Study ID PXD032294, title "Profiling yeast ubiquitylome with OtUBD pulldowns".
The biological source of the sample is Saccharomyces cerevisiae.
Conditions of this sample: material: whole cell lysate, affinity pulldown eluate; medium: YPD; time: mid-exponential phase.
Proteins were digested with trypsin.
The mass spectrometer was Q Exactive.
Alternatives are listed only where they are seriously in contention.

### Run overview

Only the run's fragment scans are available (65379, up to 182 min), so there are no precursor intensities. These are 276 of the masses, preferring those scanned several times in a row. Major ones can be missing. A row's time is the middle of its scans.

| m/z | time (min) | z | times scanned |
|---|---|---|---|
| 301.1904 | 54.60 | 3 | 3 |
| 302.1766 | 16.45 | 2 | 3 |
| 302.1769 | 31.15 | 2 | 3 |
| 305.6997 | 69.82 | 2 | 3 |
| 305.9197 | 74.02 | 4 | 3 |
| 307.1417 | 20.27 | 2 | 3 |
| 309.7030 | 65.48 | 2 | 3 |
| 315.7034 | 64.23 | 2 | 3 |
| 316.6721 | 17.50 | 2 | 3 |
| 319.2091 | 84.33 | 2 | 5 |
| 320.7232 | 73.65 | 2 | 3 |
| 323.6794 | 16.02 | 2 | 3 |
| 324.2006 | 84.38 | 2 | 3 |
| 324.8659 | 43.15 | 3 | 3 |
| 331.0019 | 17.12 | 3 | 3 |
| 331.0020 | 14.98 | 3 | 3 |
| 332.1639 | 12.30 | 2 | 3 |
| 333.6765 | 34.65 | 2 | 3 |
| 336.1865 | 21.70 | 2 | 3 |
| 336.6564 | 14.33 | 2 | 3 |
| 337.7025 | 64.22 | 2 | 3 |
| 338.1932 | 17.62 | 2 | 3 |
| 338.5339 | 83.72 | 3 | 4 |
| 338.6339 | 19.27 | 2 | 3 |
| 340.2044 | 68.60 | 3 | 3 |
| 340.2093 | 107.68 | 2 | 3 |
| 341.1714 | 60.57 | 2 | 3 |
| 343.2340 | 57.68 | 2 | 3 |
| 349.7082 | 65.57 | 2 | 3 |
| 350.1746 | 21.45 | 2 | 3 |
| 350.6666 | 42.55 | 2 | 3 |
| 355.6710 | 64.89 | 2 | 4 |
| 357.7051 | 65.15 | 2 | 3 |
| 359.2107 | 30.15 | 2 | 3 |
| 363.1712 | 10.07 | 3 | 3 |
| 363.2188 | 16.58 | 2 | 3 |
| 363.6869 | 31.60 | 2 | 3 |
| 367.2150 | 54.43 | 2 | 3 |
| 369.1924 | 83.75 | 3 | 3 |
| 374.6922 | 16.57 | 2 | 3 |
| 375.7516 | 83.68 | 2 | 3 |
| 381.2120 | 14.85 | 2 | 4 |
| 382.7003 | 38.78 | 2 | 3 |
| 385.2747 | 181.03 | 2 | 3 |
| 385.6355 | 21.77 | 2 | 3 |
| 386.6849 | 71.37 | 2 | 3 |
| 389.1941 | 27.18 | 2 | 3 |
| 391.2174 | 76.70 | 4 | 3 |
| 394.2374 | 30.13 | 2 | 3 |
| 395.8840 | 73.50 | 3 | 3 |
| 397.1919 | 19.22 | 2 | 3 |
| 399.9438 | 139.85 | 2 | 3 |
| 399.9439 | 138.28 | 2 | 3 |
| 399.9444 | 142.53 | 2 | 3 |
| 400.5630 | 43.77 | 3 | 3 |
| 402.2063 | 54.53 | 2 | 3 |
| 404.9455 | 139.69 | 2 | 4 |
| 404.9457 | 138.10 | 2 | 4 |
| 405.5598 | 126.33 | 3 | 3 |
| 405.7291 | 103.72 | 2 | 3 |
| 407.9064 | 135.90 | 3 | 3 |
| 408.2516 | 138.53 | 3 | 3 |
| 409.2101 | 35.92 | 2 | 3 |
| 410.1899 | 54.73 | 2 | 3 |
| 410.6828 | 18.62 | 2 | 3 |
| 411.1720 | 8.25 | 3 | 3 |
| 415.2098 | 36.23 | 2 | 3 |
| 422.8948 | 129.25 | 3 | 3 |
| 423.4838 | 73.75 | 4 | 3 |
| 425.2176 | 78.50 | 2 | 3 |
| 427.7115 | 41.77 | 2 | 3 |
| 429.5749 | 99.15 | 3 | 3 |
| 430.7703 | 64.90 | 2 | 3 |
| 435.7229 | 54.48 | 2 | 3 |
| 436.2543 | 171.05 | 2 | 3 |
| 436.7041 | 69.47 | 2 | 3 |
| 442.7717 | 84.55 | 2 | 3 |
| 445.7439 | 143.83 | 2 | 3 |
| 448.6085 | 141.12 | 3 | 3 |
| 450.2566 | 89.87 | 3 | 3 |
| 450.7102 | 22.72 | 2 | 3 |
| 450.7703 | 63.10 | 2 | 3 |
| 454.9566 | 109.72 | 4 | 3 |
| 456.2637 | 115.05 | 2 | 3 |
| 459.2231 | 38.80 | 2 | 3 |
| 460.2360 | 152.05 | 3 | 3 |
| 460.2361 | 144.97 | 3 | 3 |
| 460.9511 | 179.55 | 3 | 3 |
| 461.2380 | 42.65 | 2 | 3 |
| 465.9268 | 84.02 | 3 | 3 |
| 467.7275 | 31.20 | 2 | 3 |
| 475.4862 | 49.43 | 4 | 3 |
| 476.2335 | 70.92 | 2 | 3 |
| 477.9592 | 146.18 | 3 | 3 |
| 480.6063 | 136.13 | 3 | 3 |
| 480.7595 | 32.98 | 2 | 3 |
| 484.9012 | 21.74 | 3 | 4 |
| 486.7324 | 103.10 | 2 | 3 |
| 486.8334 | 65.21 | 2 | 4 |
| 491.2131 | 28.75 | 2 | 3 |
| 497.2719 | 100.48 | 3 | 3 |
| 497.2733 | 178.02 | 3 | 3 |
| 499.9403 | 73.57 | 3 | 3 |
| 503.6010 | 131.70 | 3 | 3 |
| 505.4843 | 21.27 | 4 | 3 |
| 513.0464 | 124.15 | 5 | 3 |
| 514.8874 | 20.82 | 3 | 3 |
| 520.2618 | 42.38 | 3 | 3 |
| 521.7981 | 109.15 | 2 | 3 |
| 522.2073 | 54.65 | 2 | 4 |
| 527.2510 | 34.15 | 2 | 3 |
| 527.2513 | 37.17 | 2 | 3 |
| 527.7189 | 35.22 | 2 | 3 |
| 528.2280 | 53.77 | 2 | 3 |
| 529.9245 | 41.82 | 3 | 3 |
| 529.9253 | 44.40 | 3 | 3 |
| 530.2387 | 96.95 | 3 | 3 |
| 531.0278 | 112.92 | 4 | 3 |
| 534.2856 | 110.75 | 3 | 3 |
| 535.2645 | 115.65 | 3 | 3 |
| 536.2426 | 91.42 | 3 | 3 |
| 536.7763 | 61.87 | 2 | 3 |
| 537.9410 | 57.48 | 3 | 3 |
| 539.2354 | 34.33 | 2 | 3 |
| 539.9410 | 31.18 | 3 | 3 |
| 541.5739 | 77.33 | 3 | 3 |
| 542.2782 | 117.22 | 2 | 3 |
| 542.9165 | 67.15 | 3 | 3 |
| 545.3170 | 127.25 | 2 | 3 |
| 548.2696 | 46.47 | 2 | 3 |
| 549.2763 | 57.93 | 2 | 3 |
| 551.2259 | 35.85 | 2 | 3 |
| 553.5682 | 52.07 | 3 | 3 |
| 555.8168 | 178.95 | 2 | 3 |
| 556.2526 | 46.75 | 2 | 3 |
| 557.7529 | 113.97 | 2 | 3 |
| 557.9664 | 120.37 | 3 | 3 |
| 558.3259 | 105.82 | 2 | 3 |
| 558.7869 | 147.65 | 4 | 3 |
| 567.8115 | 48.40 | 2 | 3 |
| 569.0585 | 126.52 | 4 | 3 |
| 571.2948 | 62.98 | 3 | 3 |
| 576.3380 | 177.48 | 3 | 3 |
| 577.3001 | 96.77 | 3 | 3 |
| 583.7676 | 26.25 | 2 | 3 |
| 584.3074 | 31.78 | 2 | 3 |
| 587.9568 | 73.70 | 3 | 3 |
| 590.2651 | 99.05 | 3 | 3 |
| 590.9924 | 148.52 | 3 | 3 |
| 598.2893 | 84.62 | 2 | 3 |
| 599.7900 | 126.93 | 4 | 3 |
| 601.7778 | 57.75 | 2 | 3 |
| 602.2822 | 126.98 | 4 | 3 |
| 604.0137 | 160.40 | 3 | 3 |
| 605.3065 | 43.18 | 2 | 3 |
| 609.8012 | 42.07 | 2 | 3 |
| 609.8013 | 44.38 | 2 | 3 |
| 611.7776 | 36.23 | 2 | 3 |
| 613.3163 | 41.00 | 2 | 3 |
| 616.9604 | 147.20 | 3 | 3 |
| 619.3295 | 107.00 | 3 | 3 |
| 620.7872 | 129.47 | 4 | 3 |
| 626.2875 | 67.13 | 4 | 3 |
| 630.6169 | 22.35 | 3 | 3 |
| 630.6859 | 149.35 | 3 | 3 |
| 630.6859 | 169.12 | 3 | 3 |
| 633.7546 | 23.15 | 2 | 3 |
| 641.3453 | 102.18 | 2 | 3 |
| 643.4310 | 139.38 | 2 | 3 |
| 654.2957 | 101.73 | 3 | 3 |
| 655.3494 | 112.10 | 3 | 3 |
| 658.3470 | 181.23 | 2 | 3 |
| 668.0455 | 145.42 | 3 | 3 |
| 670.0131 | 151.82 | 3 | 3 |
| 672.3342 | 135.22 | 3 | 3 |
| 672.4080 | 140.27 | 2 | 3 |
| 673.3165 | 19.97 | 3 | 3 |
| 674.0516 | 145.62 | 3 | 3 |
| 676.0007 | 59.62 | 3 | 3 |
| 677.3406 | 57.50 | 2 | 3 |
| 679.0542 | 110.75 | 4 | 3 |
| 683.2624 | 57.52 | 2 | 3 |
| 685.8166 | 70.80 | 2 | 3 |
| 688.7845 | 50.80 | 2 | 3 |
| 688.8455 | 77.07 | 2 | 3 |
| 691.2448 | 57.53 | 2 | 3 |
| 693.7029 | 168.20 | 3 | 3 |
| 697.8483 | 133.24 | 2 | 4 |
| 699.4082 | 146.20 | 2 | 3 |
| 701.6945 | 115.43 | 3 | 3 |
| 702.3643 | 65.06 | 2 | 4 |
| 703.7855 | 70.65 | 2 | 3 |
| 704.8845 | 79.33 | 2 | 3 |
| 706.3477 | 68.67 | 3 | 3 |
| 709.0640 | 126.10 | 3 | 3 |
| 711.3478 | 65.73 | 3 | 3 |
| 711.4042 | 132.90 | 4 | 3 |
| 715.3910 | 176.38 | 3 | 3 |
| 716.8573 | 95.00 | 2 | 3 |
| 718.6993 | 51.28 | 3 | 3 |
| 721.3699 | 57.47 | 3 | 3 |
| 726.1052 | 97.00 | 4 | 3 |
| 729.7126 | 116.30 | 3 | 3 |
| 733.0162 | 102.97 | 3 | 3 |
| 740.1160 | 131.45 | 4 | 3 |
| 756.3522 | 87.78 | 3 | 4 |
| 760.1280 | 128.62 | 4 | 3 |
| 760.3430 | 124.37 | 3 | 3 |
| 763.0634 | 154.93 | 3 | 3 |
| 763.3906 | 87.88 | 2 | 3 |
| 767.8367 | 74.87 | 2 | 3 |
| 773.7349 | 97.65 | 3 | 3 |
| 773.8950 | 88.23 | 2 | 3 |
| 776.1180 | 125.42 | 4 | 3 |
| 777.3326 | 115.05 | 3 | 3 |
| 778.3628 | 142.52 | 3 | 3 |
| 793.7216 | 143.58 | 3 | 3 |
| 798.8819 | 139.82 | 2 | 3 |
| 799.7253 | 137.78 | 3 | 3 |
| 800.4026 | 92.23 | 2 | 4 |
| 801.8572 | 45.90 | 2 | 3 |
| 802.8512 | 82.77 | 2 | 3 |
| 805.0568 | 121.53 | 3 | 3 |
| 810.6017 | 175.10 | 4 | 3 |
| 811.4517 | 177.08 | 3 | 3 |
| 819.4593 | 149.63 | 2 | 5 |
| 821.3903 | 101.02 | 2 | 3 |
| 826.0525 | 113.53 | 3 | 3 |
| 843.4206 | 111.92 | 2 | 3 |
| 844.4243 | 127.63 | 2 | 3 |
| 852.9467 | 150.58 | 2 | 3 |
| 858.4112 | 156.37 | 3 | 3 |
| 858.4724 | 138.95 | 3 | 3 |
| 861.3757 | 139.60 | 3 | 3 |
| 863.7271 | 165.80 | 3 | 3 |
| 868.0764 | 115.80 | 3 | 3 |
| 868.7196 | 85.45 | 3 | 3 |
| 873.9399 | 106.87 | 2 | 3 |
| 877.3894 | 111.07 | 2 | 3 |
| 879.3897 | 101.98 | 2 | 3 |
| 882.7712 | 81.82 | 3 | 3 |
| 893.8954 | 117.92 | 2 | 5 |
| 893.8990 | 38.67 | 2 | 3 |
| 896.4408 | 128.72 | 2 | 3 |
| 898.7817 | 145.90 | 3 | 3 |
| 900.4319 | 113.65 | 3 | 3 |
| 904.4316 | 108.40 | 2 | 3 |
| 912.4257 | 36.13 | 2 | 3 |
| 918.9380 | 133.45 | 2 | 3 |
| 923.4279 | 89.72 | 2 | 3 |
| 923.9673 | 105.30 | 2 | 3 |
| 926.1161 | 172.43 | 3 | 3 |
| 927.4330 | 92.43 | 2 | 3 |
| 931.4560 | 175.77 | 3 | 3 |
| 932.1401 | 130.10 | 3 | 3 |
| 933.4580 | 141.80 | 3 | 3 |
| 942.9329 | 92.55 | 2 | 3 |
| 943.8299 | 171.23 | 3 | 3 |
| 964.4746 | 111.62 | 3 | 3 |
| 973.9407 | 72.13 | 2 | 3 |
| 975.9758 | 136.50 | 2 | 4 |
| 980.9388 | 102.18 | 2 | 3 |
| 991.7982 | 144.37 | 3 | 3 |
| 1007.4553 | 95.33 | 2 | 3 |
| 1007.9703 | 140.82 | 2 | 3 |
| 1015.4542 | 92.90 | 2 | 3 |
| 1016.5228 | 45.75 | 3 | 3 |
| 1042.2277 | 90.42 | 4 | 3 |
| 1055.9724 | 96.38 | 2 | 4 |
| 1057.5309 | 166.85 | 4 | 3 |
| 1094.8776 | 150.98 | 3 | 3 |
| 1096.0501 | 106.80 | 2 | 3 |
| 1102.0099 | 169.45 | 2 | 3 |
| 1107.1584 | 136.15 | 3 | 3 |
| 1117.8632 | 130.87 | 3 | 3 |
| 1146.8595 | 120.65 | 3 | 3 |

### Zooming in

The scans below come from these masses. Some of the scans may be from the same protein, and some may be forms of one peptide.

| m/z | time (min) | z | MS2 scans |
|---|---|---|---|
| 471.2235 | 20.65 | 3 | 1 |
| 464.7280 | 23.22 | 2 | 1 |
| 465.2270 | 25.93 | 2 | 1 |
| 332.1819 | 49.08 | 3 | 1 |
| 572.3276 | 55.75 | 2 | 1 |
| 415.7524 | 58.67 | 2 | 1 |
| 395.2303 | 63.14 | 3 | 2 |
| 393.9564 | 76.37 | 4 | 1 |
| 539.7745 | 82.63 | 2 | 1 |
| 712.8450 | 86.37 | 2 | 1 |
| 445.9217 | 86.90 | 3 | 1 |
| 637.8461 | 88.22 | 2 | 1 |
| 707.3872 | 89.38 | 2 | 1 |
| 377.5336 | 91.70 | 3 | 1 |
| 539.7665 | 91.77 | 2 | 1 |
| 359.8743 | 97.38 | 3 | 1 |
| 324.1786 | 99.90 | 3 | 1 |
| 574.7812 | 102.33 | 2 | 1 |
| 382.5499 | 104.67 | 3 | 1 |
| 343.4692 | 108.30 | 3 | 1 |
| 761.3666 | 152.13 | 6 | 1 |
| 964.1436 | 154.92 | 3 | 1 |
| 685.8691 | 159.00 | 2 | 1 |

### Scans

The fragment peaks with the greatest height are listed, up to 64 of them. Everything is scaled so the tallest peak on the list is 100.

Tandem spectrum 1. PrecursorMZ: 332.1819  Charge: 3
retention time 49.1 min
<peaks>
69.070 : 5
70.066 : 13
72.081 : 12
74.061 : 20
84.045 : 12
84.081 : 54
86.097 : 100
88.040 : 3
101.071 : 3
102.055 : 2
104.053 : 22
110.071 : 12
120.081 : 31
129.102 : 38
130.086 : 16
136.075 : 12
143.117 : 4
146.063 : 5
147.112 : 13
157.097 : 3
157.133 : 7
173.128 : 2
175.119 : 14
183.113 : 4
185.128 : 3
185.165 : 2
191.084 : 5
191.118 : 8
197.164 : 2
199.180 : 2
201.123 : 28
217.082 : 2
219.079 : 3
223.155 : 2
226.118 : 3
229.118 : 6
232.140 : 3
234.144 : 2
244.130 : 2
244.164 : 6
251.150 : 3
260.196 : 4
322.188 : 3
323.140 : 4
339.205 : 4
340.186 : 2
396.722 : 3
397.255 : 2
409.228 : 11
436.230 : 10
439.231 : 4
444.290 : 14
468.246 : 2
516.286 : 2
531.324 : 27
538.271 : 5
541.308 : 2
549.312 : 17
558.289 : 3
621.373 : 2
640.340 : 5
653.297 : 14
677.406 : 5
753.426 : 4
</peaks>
Candidates, best first: {"TTDKLNFR": "99%"}
Protein: tRNA ligase (TRL1, P09880)
Marked peaks: 86.097 imm. L/I, 84.081 imm. K-NH3, 120.081 imm. F, 74.061 a1, 549.312 y4, 175.119 y1, 436.230 y3, 677.406 y5, 339.205 y5²⁺, 322.188 y2, 396.722 y6²⁺, 88.040 imm. D

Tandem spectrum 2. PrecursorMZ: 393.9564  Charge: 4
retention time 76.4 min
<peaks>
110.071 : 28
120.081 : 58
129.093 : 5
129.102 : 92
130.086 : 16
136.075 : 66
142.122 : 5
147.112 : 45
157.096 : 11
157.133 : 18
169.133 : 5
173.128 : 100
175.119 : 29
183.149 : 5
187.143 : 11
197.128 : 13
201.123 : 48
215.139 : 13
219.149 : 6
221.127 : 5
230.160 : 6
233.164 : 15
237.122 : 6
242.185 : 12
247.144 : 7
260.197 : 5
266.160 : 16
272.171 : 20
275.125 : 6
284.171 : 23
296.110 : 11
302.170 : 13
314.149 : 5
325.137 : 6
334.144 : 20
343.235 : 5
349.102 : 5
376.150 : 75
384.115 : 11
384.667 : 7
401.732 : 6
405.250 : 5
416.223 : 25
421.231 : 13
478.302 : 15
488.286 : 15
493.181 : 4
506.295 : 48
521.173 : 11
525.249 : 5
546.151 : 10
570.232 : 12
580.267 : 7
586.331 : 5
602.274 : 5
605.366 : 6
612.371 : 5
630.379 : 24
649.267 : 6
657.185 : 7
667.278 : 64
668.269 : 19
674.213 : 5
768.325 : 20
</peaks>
Candidates, best first: {"KLTYVSLTPC(mmts)HHK": "99%"}
Protein: E3 ubiquitin-protein ligase HEL2 (HEL2, Q05580)
Marked peaks: 173.128 internal SL-CO, 129.102 y1-H2O, 376.150 y6-NH3²⁺, 136.075 imm. Y, 667.278 y5, 506.295 b4, 201.123 internal SL, 147.112 y1, 110.071 imm. H, 284.171 y2, 768.325 y6, 334.144 y5²⁺, 266.160 y2-H2O, 130.086 y1-NH3, 478.302 a4, 488.286 b4-H2O, 421.231 y3, 215.139 internal LT, 197.128 internal LT-H2O, 302.170 internal SLT, 570.232 y4, 242.185 b2, 187.143 internal LT-CO, 384.115 internal PC(mmts)H, 521.173 internal PC(mmts)HH, 384.667 y6²⁺, 275.125 internal HH, 605.366 b5, 343.235 b3, 525.249 y9-H2O²⁺

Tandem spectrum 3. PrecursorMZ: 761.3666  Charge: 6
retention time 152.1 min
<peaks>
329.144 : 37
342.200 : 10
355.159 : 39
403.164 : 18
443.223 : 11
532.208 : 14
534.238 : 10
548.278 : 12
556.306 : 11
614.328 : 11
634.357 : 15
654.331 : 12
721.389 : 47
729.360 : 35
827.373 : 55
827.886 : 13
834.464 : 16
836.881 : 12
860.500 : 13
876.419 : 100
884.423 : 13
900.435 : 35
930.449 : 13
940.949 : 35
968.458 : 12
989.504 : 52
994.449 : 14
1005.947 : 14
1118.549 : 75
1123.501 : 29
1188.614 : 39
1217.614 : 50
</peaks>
Candidates, best first: not identified

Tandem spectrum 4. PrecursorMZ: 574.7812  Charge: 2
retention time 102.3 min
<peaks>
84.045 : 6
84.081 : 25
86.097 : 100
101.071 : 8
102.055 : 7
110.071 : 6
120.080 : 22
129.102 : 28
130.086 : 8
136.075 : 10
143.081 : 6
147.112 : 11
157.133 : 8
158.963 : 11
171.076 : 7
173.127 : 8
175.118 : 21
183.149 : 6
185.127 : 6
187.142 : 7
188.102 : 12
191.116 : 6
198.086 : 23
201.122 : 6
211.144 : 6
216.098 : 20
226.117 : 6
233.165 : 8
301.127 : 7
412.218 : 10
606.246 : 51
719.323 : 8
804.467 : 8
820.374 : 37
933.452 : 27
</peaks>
Candidates, best first: {"NTITLPC(mmts)NAR": "99%"}
Protein: tRNA ligase (TRL1, P09880)
Marked peaks: 86.097 imm. L/I, 606.246 y5, 820.374 y7, 933.452 y8, 198.086 b2-H2O, 175.118 y1, 216.098 b2, 188.102 a2, 412.218 b4-H2O, 719.323 y6, 183.149 internal LP-CO, 211.144 internal LP

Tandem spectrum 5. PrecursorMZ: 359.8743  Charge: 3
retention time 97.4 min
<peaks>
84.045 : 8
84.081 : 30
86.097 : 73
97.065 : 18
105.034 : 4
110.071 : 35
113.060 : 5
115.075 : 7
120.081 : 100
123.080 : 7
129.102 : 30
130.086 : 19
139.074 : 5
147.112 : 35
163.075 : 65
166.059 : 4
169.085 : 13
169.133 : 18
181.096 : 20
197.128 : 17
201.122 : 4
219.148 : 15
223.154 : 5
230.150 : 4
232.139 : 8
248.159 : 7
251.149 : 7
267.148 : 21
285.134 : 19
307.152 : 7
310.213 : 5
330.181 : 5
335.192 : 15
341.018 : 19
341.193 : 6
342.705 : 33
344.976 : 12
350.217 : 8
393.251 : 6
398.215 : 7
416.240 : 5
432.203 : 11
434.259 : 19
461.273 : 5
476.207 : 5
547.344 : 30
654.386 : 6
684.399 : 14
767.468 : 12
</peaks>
Candidates, best first: {"VFFHLVSTK": "99%"}
Protein: Inhibitory regulator protein IRA1 (IRA1, P18963)
Marked peaks: 120.081 imm. F, 86.097 imm. L/I, 110.071 imm. H, 147.112 y1, 342.705 y6²⁺, 84.081 imm. K-NH3, 547.344 y5, 129.102 y1-H2O, 434.259 y4, 130.086 y1-NH3, 285.134 internal FH, 335.192 y3, 219.148 a2, 684.399 y6, 432.203 internal FFH, 350.217 internal HLV, 398.215 internal FHL, 251.149 internal HL, 248.159 y2, 223.154 internal HL-CO, 416.240 y7²⁺, 230.150 y2-H2O

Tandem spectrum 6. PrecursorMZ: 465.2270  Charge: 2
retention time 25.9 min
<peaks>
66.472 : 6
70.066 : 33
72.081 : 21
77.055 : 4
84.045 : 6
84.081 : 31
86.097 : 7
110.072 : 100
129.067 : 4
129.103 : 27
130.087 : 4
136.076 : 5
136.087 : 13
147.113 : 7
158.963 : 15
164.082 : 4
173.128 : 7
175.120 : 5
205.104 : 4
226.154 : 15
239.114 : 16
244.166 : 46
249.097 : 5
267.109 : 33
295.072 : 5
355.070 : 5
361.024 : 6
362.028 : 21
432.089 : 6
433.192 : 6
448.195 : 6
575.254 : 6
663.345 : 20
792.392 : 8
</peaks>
Candidates, best first: {"HEFGSQPK": "98%"}
Protein: Actin-interacting protein 1 (AIP1, P46680)
Marked peaks: 110.072 imm. H, 244.166 y2, 70.066 imm. P, 267.109 b2, 84.081 imm. K-NH3, 129.103 y1-H2O, 663.345 y6, 239.114 a2, 226.154 y2-H2O, 792.392 y7, 147.113 y1, 84.045 imm. E-H2O, 249.097 b2-H2O, 130.087 y1-NH3

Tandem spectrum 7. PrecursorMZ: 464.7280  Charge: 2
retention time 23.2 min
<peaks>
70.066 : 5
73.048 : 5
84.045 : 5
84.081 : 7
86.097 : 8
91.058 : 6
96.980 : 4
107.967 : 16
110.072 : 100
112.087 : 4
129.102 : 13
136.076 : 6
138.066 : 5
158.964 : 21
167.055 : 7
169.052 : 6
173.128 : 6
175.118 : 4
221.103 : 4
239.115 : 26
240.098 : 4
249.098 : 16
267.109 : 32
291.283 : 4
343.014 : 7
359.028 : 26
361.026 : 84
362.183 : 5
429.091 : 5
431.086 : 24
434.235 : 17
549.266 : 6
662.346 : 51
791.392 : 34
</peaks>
Candidates, best first: {"HELDTASR": "99%"}
Protein: Nucleoporin NUP57 (NUP57, P48837)
Marked peaks: 110.072 imm. H, 662.346 y6, 791.392 y7, 267.109 b2, 239.115 a2, 434.235 y4, 249.098 b2-H2O, 86.097 imm. L/I, 549.266 y5, 362.183 b3-H2O, 84.045 imm. E-H2O, 175.118 y1, 112.087 imm. R-NH3

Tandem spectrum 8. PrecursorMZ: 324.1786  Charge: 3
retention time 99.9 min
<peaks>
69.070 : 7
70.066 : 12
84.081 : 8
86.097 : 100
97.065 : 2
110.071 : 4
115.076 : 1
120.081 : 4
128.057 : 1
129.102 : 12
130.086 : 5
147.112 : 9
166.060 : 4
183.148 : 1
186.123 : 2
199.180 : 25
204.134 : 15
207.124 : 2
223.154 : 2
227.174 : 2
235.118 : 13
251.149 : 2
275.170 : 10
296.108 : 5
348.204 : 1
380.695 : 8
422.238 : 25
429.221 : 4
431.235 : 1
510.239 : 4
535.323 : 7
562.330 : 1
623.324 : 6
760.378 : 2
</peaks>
Candidates, best first: {"IPHITLC(mmts)K": "99%"}
Protein: tRNA ligase (TRL1, P09880)
Marked peaks: 86.097 imm. L/I, 235.118 internal PH, 129.102 y1-H2O, 70.066 imm. P, 147.112 y1, 84.081 imm. K-NH3, 380.695 y6²⁺, 623.324 y5, 296.108 y2, 130.086 y1-NH3, 429.221 y7²⁺, 510.239 y4, 110.071 imm. H, 251.149 internal HI, 760.378 y6, 207.124 internal PH-CO, 223.154 internal HI-CO, 348.204 b3, 183.148 a2, 562.330 b5

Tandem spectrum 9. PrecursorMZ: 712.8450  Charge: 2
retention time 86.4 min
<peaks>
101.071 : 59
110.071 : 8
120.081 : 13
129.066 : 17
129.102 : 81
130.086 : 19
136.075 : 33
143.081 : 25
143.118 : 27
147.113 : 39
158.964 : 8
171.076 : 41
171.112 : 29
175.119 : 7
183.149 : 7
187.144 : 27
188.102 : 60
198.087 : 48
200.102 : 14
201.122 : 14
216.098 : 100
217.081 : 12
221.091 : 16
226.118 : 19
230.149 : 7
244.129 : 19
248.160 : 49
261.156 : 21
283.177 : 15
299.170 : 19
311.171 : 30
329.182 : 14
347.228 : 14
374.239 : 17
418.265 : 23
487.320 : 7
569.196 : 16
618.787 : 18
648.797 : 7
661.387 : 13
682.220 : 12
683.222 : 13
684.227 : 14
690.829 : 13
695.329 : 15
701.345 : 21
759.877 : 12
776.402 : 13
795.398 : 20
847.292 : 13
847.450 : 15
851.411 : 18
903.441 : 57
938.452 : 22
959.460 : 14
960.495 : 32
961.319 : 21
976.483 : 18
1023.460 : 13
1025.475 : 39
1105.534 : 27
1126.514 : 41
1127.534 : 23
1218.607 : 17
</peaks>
Candidates, best first: {"VAQTSSC(mmts)NTLLNK": "99%"}
Protein: Protein DSE3 (DSE3, Q08729)
Marked peaks: 129.102 y1-H2O, 101.071 imm. Q, 1126.514 y10, 147.113 y1, 1025.475 y9, 311.171 internal NTL-H2O, 171.112 b2, 143.118 a2, 261.156 y2, 299.170 b3, 130.086 y1-NH3, 244.129 y2-NH3, 618.787 y11-H2O²⁺, 851.411 y7, 374.239 y3, 329.182 internal NTL, 487.320 y4

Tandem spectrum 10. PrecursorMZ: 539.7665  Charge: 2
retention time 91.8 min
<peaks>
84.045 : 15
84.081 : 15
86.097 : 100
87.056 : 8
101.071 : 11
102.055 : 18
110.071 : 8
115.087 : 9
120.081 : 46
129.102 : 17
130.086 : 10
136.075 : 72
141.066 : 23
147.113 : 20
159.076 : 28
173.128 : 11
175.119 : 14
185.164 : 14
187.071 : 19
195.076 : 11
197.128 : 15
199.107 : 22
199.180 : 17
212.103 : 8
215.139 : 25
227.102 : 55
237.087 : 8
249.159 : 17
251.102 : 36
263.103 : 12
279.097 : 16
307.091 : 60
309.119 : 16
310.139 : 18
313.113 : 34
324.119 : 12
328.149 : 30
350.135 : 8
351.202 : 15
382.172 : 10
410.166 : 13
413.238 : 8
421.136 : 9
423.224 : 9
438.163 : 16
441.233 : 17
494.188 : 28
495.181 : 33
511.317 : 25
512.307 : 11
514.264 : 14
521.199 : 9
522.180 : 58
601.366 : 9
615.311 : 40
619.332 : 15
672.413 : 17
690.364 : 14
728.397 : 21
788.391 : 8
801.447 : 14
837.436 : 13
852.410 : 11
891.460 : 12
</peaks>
Candidates, best first: {"GEYITYGFK as its M+1 isotope": "99%"}
Protein: tRNA (34-2'-O)-methyltransferase regulator RTT10 (RTT10, Q08924)
Marked peaks: 86.097 imm. L/I, 136.075 imm. Y, 120.081 imm. F, 615.311 y5, 159.076 a2, 728.397 y6, 147.113 y1, 187.071 b2, 102.055 imm. E, 129.102 y1-H2O, 351.202 y3, 84.045 imm. E-H2O, 84.081 imm. K-NH3, 514.264 y4, 891.460 y7, 130.086 y1-NH3, 350.135 b3

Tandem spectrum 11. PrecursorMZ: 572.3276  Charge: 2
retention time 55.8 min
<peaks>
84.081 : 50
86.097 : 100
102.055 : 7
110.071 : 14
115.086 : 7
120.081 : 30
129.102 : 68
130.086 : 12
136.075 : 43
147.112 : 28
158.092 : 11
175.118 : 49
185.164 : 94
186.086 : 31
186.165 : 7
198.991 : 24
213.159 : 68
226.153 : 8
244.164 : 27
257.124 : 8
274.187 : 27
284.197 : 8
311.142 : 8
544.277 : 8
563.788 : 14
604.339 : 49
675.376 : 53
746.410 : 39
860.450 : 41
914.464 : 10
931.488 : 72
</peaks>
Candidates, best first: {"VLANAASTQIR": "99%"}
Protein: Respiration factor 2 (RSF2, P46974)
Marked peaks: 86.097 imm. L/I, 185.164 a2, 931.488 y9, 213.159 b2, 675.376 y6, 175.118 y1, 604.339 y5, 860.450 y8, 746.410 y7, 186.086 internal AN, 158.092 y1-NH3, 914.464 y9-NH3, 257.124 internal ANA, 284.197 b3, 186.165 a2 isotope

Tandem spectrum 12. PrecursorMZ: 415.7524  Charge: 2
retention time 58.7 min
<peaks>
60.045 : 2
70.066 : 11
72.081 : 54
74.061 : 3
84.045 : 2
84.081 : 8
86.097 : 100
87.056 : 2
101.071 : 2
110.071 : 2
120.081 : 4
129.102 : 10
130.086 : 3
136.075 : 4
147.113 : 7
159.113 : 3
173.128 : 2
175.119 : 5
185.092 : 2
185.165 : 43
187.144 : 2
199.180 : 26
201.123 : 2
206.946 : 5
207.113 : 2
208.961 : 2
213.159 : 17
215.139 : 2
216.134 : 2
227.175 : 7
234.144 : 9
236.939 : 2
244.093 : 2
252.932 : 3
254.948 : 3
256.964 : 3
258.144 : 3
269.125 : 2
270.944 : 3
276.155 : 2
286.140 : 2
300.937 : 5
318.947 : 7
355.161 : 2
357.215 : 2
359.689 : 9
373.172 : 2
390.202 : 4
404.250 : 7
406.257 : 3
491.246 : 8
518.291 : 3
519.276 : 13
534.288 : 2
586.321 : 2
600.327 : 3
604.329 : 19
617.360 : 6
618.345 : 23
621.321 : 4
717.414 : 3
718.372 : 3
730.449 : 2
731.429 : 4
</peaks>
Candidates, best first: {"LLLTNEK": "99%"}
Protein: tRNA (34-2'-O)-methyltransferase regulator RTT10 (RTT10, Q08924)
Marked peaks: 86.097 imm. L/I, 199.180 a2, 604.329 y5, 129.102 y1-H2O, 84.081 imm. K-NH3, 491.246 y4, 227.175 b2, 147.113 y1, 390.202 y3, 717.414 y6, 74.061 imm. T, 258.144 y2-H2O, 130.086 y1-NH3, 373.172 y3-NH3, 276.155 y2, 84.045 imm. E-H2O, 87.056 imm. N, 586.321 y5-H2O

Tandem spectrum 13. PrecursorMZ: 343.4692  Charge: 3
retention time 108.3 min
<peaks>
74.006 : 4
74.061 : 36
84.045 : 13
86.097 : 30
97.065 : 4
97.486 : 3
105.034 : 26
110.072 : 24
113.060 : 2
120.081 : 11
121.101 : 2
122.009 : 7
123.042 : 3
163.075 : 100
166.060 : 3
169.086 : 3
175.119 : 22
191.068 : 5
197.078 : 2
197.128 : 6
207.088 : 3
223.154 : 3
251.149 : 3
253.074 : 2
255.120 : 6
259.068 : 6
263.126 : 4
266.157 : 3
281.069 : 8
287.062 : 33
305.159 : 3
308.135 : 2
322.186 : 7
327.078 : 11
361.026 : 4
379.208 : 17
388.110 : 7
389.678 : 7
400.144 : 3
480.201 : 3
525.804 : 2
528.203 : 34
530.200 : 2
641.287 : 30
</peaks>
Candidates, best first: {"TC(mmts)HIC(mmts)GFR": "99%"}
Protein: E3 ubiquitin-protein ligase HEL2 (HEL2, Q05580)
Marked peaks: 74.061 a1, 528.203 y4, 287.062 internal C(mmts)H, 86.097 imm. L/I, 641.287 y5, 110.072 imm. H, 175.119 y1, 379.208 y3, 120.081 imm. F, 388.110 b3, 389.678 y6²⁺, 322.186 y2, 259.068 internal C(mmts)H-CO, 400.144 internal C(mmts)HI, 305.159 y2-NH3, 223.154 internal HI-CO, 251.149 internal HI

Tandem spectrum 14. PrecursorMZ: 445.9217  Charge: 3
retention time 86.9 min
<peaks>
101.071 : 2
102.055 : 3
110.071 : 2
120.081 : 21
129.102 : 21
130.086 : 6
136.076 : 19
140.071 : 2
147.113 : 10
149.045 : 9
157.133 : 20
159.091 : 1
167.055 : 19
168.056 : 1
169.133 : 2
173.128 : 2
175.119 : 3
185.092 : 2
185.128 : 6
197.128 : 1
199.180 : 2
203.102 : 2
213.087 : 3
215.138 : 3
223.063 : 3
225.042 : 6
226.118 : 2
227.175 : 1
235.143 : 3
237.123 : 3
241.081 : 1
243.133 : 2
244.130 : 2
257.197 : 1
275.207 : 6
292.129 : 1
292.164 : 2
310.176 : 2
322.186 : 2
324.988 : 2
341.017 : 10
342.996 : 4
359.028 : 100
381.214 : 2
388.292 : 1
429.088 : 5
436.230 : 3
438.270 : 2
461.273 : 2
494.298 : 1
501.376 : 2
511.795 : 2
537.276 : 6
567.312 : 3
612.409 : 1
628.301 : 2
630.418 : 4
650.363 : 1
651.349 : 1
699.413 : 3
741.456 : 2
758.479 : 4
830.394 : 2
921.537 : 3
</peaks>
Candidates, best first: {"ALETYQELIKK": "99%"}
Protein: Auxilin-like clathrin uncoating factor SWA2 (SWA2, Q06677)
Marked peaks: 129.102 y1-H2O, 157.133 a2, 136.076 imm. Y, 147.113 y1, 275.207 y2, 185.128 b2, 130.086 y1-NH3, 630.418 y5, 758.479 y6, 102.055 imm. E, 921.537 y7, 567.312 y9-H2O²⁺, 741.456 y6-NH3, 501.376 y4, 461.273 y7²⁺, 101.071 imm. Q, 511.795 y8²⁺, 257.197 y2-H2O, 612.409 y5-H2O, 388.292 y3

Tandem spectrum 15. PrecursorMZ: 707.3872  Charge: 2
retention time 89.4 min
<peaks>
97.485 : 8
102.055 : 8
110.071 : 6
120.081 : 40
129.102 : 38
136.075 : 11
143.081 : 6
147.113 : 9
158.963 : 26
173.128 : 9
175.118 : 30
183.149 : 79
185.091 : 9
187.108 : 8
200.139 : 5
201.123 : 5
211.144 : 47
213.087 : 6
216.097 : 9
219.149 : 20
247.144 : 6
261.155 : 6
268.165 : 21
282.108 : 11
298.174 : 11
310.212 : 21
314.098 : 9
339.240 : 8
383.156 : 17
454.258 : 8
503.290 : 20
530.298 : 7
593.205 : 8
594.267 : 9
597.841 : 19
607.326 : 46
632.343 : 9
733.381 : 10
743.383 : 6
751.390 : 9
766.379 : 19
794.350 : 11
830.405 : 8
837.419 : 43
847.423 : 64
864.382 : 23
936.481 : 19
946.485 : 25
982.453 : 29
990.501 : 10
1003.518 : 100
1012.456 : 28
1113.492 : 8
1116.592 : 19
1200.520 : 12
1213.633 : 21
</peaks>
Candidates, best first: {"ISPLGVNTESIQR": "99%"}
Protein: Chromatin modification-related protein EAF1 (EAF1, Q06337)
Marked peaks: 1003.518 y9, 847.423 y7, 607.326 y11²⁺, 175.118 y1, 946.485 y8, 268.165 internal PLG, 1213.633 y11, 503.290 y4, 1116.592 y10, 298.174 b3, 733.381 y6, 173.128 a2, 632.343 y5, 830.405 y7-NH3, 102.055 imm. E, 201.123 b2

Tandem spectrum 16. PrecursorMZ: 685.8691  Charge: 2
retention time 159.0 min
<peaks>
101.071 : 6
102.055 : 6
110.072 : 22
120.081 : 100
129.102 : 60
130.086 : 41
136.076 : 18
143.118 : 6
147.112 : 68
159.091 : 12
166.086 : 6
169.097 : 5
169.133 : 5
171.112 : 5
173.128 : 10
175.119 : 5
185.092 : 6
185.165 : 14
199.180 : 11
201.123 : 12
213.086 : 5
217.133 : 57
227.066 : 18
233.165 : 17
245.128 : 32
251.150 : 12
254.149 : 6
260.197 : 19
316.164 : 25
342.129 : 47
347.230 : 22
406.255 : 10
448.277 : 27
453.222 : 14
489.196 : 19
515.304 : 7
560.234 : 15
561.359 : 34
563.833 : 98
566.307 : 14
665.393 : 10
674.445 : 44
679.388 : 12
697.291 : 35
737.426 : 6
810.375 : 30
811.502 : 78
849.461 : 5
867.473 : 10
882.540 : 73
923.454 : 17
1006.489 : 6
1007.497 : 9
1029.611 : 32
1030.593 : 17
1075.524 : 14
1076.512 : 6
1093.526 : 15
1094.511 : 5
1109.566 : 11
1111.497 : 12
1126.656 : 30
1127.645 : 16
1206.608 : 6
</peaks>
Candidates, best first: {"(ac)-SDPFAHLLTSLK": "99%"}
Protein: Auxilin-like clathrin uncoating factor SWA2 (SWA2, Q06677)
Marked peaks: 120.081 imm. F, 563.833 y10²⁺, 811.502 y7, 882.540 y8, 147.112 y1, 129.102 y1-H2O, 217.133 internal PF-CO, 342.129 b3, 674.445 y6, 130.086 y1-NH3, 697.291 b6, 561.359 y5, 1029.611 y9, 245.128 internal PF, 1126.656 y10, 810.375 b7, 448.277 y4, 316.164 internal PFA, 347.230 y3, 110.072 imm. H, 260.197 y2, 489.196 b4, 227.066 b2-H2O, 923.454 b8, 1093.526 b10-H2O, 560.234 b5, 453.222 b8-H2O²⁺, 566.307 internal PFAHL, 679.388 internal PFAHLL, 201.123 internal SL, 251.150 internal HL, 406.255 y7²⁺, 173.128 internal SL-CO, 515.304 y9²⁺, 1006.489 b9-H2O, 102.055 a1, 1206.608 b11-H2O, 185.092 internal DP-CO, 213.086 internal DP

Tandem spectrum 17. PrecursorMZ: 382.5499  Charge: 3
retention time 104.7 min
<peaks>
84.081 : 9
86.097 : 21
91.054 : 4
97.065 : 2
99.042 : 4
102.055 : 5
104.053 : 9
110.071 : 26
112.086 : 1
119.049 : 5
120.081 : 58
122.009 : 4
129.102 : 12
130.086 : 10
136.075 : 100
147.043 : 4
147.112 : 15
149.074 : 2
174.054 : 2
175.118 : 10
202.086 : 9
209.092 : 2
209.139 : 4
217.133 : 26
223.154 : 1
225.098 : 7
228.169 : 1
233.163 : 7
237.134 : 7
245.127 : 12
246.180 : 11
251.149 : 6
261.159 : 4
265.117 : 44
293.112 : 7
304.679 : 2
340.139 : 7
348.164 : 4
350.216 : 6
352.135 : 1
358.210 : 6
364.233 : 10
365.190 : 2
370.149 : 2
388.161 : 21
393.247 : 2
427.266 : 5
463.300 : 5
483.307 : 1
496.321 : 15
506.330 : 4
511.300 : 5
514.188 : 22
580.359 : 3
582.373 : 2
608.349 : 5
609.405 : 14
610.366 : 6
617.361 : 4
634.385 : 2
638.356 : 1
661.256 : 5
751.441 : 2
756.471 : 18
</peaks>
Candidates, best first: {"YEPFILHVK": "99%"}
Protein: tRNA wybutosine-synthesizing protein 3 (TYW3, P53177)
Marked peaks: 136.075 imm. Y, 120.081 imm. F, 265.117 a2, 110.071 imm. H, 217.133 internal PF-CO, 86.097 imm. L/I, 756.471 y6, 147.112 y1, 496.321 y4, 609.405 y5, 245.127 internal PF, 129.102 y1-H2O, 246.180 y2, 130.086 y1-NH3, 364.233 internal ILH, 84.081 imm. K-NH3, 237.134 internal HV, 293.112 b2, 233.163 internal FI-CO, 350.216 internal LHV, 251.149 internal LH, 358.210 internal PFI, 511.300 internal FILH, 608.349 internal PFILH, 427.266 y7²⁺, 102.055 imm. E, 463.300 internal ILHV, 261.159 internal FI, 209.139 internal HV-CO, 223.154 internal LH-CO, 228.169 y2-H2O

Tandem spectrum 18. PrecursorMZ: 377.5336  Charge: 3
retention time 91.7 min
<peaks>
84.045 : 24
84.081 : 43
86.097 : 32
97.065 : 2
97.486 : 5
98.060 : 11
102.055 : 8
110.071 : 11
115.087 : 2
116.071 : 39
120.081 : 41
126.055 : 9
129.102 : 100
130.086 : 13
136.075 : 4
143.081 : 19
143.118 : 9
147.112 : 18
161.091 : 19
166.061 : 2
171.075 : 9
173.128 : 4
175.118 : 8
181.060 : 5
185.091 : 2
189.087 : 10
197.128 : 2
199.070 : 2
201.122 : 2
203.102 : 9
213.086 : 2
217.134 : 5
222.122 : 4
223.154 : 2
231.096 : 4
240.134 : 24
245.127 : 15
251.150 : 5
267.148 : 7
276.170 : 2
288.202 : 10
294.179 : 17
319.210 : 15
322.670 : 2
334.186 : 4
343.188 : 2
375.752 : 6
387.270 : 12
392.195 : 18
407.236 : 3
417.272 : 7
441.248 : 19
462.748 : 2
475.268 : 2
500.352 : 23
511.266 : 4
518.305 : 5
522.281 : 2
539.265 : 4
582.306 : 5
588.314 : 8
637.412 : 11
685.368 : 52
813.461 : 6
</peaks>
Candidates, best first: {"STEKPFFFK": "99%"}
Protein: tRNA ligase (TRL1, P09880)
Marked peaks: 129.102 y1-H2O, 685.368 y5, 84.081 imm. K-NH3, 120.081 imm. F, 84.045 imm. E-H2O, 441.248 y3, 161.091 a2, 392.195 internal PFF, 147.112 y1, 294.179 y2, 130.086 y1-NH3, 189.087 b2, 171.075 b2-H2O, 102.055 imm. E, 588.314 y4, 813.461 y6, 539.265 internal PFFF, 407.236 y6²⁺, 343.188 y5²⁺, 522.281 y8²⁺, 462.748 y7-H2O²⁺, 276.170 y2-H2O

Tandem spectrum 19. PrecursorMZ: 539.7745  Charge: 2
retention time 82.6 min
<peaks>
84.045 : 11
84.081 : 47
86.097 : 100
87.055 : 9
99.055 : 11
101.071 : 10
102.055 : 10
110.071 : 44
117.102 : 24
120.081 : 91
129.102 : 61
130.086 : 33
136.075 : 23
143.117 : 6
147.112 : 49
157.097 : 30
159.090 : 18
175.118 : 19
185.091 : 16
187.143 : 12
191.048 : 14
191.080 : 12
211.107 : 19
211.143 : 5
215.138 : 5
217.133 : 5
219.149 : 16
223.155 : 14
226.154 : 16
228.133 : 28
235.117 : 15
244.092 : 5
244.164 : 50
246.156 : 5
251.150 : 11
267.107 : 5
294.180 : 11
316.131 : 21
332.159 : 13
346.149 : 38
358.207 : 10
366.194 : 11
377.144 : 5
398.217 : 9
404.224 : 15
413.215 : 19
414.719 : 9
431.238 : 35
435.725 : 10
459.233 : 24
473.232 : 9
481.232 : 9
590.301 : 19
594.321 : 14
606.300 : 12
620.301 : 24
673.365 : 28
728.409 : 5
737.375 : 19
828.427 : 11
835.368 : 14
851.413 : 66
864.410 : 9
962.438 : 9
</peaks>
Candidates, best first: {"VQNFWTQR": "99%"}
Protein: tRNA (34-2'-O)-methyltransferase regulator RTT10 (RTT10, Q08924)
Marked peaks: 120.081 imm. F, 851.413 y6, 228.133 b2, 590.301 y4, 175.118 y1, 211.107 b2-NH3, 737.375 y5, 159.090 imm. W, 404.224 y3, 84.045 imm. Q-NH3, 101.071 imm. Q, 481.232 y7-H2O²⁺, 962.438 y7-NH3, 87.055 imm. N

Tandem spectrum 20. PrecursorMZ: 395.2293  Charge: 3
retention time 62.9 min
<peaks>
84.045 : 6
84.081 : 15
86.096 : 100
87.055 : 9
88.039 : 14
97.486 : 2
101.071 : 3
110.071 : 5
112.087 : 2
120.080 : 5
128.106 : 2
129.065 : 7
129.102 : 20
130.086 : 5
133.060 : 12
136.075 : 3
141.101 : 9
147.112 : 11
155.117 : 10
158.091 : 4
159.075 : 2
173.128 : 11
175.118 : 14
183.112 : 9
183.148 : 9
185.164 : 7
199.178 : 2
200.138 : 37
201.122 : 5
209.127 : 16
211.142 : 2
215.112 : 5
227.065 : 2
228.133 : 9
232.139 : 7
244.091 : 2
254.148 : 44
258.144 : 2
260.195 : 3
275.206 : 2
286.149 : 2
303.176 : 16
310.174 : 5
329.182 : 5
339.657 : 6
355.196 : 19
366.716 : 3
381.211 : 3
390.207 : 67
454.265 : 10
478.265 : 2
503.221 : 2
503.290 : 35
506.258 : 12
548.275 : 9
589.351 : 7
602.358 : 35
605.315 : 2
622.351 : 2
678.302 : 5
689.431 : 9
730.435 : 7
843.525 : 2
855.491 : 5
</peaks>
Candidates, best first: {"NTLRPVQN(deam)IK": "25%", "NTLRPVQ(deam)NIK": "25%", "something else": "50%"}
Protein: E3 ubiquitin-protein ligase HEL2 (HEL2, Q05580), if the peptide is right
Marked peaks (first sequence): 86.096 imm. L/I, 503.290 y4, 602.358 y5, 129.102 y1-H2O, 84.081 imm. K-NH3, 147.112 y1, 87.055 a1, 84.045 imm. Q-NH3, 130.086 y1-NH3, 855.491 y7, 329.182 b3, 101.071 imm. Q, 260.195 y2, 112.087 imm. R-NH3

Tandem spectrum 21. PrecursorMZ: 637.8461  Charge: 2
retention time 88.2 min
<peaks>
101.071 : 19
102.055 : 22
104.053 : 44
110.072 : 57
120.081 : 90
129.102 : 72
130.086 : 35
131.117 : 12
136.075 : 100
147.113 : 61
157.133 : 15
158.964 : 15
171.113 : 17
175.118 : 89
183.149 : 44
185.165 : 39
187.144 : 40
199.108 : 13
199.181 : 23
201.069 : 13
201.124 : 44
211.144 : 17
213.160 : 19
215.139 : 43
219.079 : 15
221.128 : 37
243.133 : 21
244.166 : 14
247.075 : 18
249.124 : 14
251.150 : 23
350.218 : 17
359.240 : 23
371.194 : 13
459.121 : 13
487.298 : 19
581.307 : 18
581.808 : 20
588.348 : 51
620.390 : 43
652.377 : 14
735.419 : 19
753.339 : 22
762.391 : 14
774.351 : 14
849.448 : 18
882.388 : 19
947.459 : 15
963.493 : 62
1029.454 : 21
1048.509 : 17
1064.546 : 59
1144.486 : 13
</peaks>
Candidates, best first: {"IPTNNFTVNVR": "99%"}
Protein: Inhibitory regulator protein IRA1 (IRA1, P18963)
Marked peaks: 120.081 imm. F, 175.118 y1, 963.493 y8, 1064.546 y9, 588.348 y5, 183.149 a2, 581.808 y10²⁺ isotope, 735.419 y6, 487.298 y4, 849.448 y7, 581.307 y10²⁺, 211.144 b2

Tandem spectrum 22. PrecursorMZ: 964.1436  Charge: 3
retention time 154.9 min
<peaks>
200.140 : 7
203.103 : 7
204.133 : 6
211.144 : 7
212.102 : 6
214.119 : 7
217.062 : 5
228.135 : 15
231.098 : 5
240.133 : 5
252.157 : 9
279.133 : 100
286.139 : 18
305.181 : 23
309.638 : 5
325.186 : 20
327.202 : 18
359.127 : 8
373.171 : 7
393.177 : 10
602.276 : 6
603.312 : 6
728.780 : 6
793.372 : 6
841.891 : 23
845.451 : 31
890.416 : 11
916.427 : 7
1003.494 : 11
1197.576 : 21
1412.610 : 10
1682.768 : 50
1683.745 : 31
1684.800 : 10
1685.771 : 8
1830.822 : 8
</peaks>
Candidates, best first: {"TTTSQTLVNLFPDSWGHIQNDDITGK as its M+2 isotope": "90%"}
Protein: tRNA ligase (TRL1, P09880)
Marked peaks: 1682.768 y15, 841.891 y15²⁺, 305.181 y3, 1197.576 y11, 327.202 internal LVN, 286.139 b3-H2O, 1003.494 y9, 890.416 y8, 373.171 b4-H2O, 203.103 b2, 204.133 y2, 602.276 b6-H2O, 793.372 y14²⁺

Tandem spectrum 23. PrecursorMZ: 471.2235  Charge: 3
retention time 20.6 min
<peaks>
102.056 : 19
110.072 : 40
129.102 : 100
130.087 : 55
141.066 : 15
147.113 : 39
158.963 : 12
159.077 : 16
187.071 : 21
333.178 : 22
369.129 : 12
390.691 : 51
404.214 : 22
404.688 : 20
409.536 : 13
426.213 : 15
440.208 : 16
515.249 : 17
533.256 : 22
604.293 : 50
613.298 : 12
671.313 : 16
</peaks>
Candidates, best first: {"ADVDRNHAEAGEK": "99%"}
Protein: tRNA ligase (TRL1, P09880)
Marked peaks: 129.102 y1-H2O, 130.087 y1-NH3, 604.293 y6, 110.072 imm. H, 147.113 y1, 404.214 y4, 333.178 y3, 533.256 y5, 187.071 b2, 404.688 b7²⁺, 102.056 imm. E, 515.249 y5-H2O, 440.208 b8²⁺, 671.313 b6, 159.077 a2, 613.298 y11²⁺

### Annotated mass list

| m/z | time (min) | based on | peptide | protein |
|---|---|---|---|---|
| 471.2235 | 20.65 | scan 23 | ADVDRNHAEAGEK | TRL1 |
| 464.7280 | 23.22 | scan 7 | HELDTASR | NUP57 |
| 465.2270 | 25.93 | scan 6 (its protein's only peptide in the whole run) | HEFGSQPK | AIP1 (rests on one peptide) |
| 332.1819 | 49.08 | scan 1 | TTDKLNFR | TRL1 |
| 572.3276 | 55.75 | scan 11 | VLANAASTQIR | RSF2 |
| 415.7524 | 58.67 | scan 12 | LLLTNEK | RTT10 |
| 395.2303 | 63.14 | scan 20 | NTLRPVQN(deam)IK (only a guess) | HEL2, if the peptide is right |
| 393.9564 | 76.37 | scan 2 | KLTYVSLTPC(mmts)HHK | HEL2 |
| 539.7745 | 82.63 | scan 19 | VQNFWTQR | RTT10 |
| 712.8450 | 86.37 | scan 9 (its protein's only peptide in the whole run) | VAQTSSC(mmts)NTLLNK | DSE3 (rests on one peptide) |
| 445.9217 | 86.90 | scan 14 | ALETYQELIKK | SWA2 |
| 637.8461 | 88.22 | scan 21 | IPTNNFTVNVR | IRA1 |
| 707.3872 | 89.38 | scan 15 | ISPLGVNTESIQR | EAF1 |
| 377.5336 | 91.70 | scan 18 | STEKPFFFK | TRL1 |
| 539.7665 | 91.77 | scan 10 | GEYITYGFK as its M+1 isotope | RTT10 |
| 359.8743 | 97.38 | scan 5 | VFFHLVSTK | IRA1 |
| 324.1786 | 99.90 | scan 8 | IPHITLC(mmts)K | TRL1 |
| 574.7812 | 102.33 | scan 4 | NTITLPC(mmts)NAR | TRL1 |
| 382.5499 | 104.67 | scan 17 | YEPFILHVK | TYW3 |
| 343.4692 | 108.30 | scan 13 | TC(mmts)HIC(mmts)GFR | HEL2 |
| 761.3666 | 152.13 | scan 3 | unknown | - |
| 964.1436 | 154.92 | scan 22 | TTTSQTLVNLFPDSWGHIQNDDITGK as its M+2 isotope | TRL1 |
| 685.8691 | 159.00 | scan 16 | (ac)-SDPFAHLLTSLK | SWA2 |

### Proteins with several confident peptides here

- Scans 1, 4, 8, 18, 22 and 23: 6 peptides of tRNA ligase (TRL1, P09880). These scans cover residues 57-66, 142-154, 276-284, 405-430, 726-733 and 775-782 of its 827 residues.
- Scans 2 and 13: 2 peptides of E3 ubiquitin-protein ligase HEL2 (HEL2, Q05580). These scans cover residues 70-90 of its 639 residues. Scan 20 may belong here too.
- Scans 5 and 21: 2 peptides of Inhibitory regulator protein IRA1 (IRA1, P18963). These scans cover residues 783-791 and 1933-1943 of its 3092 residues.
- Scans 10, 12 and 19: 3 peptides of tRNA (34-2'-O)-methyltransferase regulator RTT10 (RTT10, Q08924). These scans cover residues 363-369, 580-588 and 701-708 of its 1013 residues.
- Scans 14 and 16: 2 peptides of Auxilin-like clathrin uncoating factor SWA2 (SWA2, Q06677). These scans cover residues 2-13 and 486-496 of its 668 residues.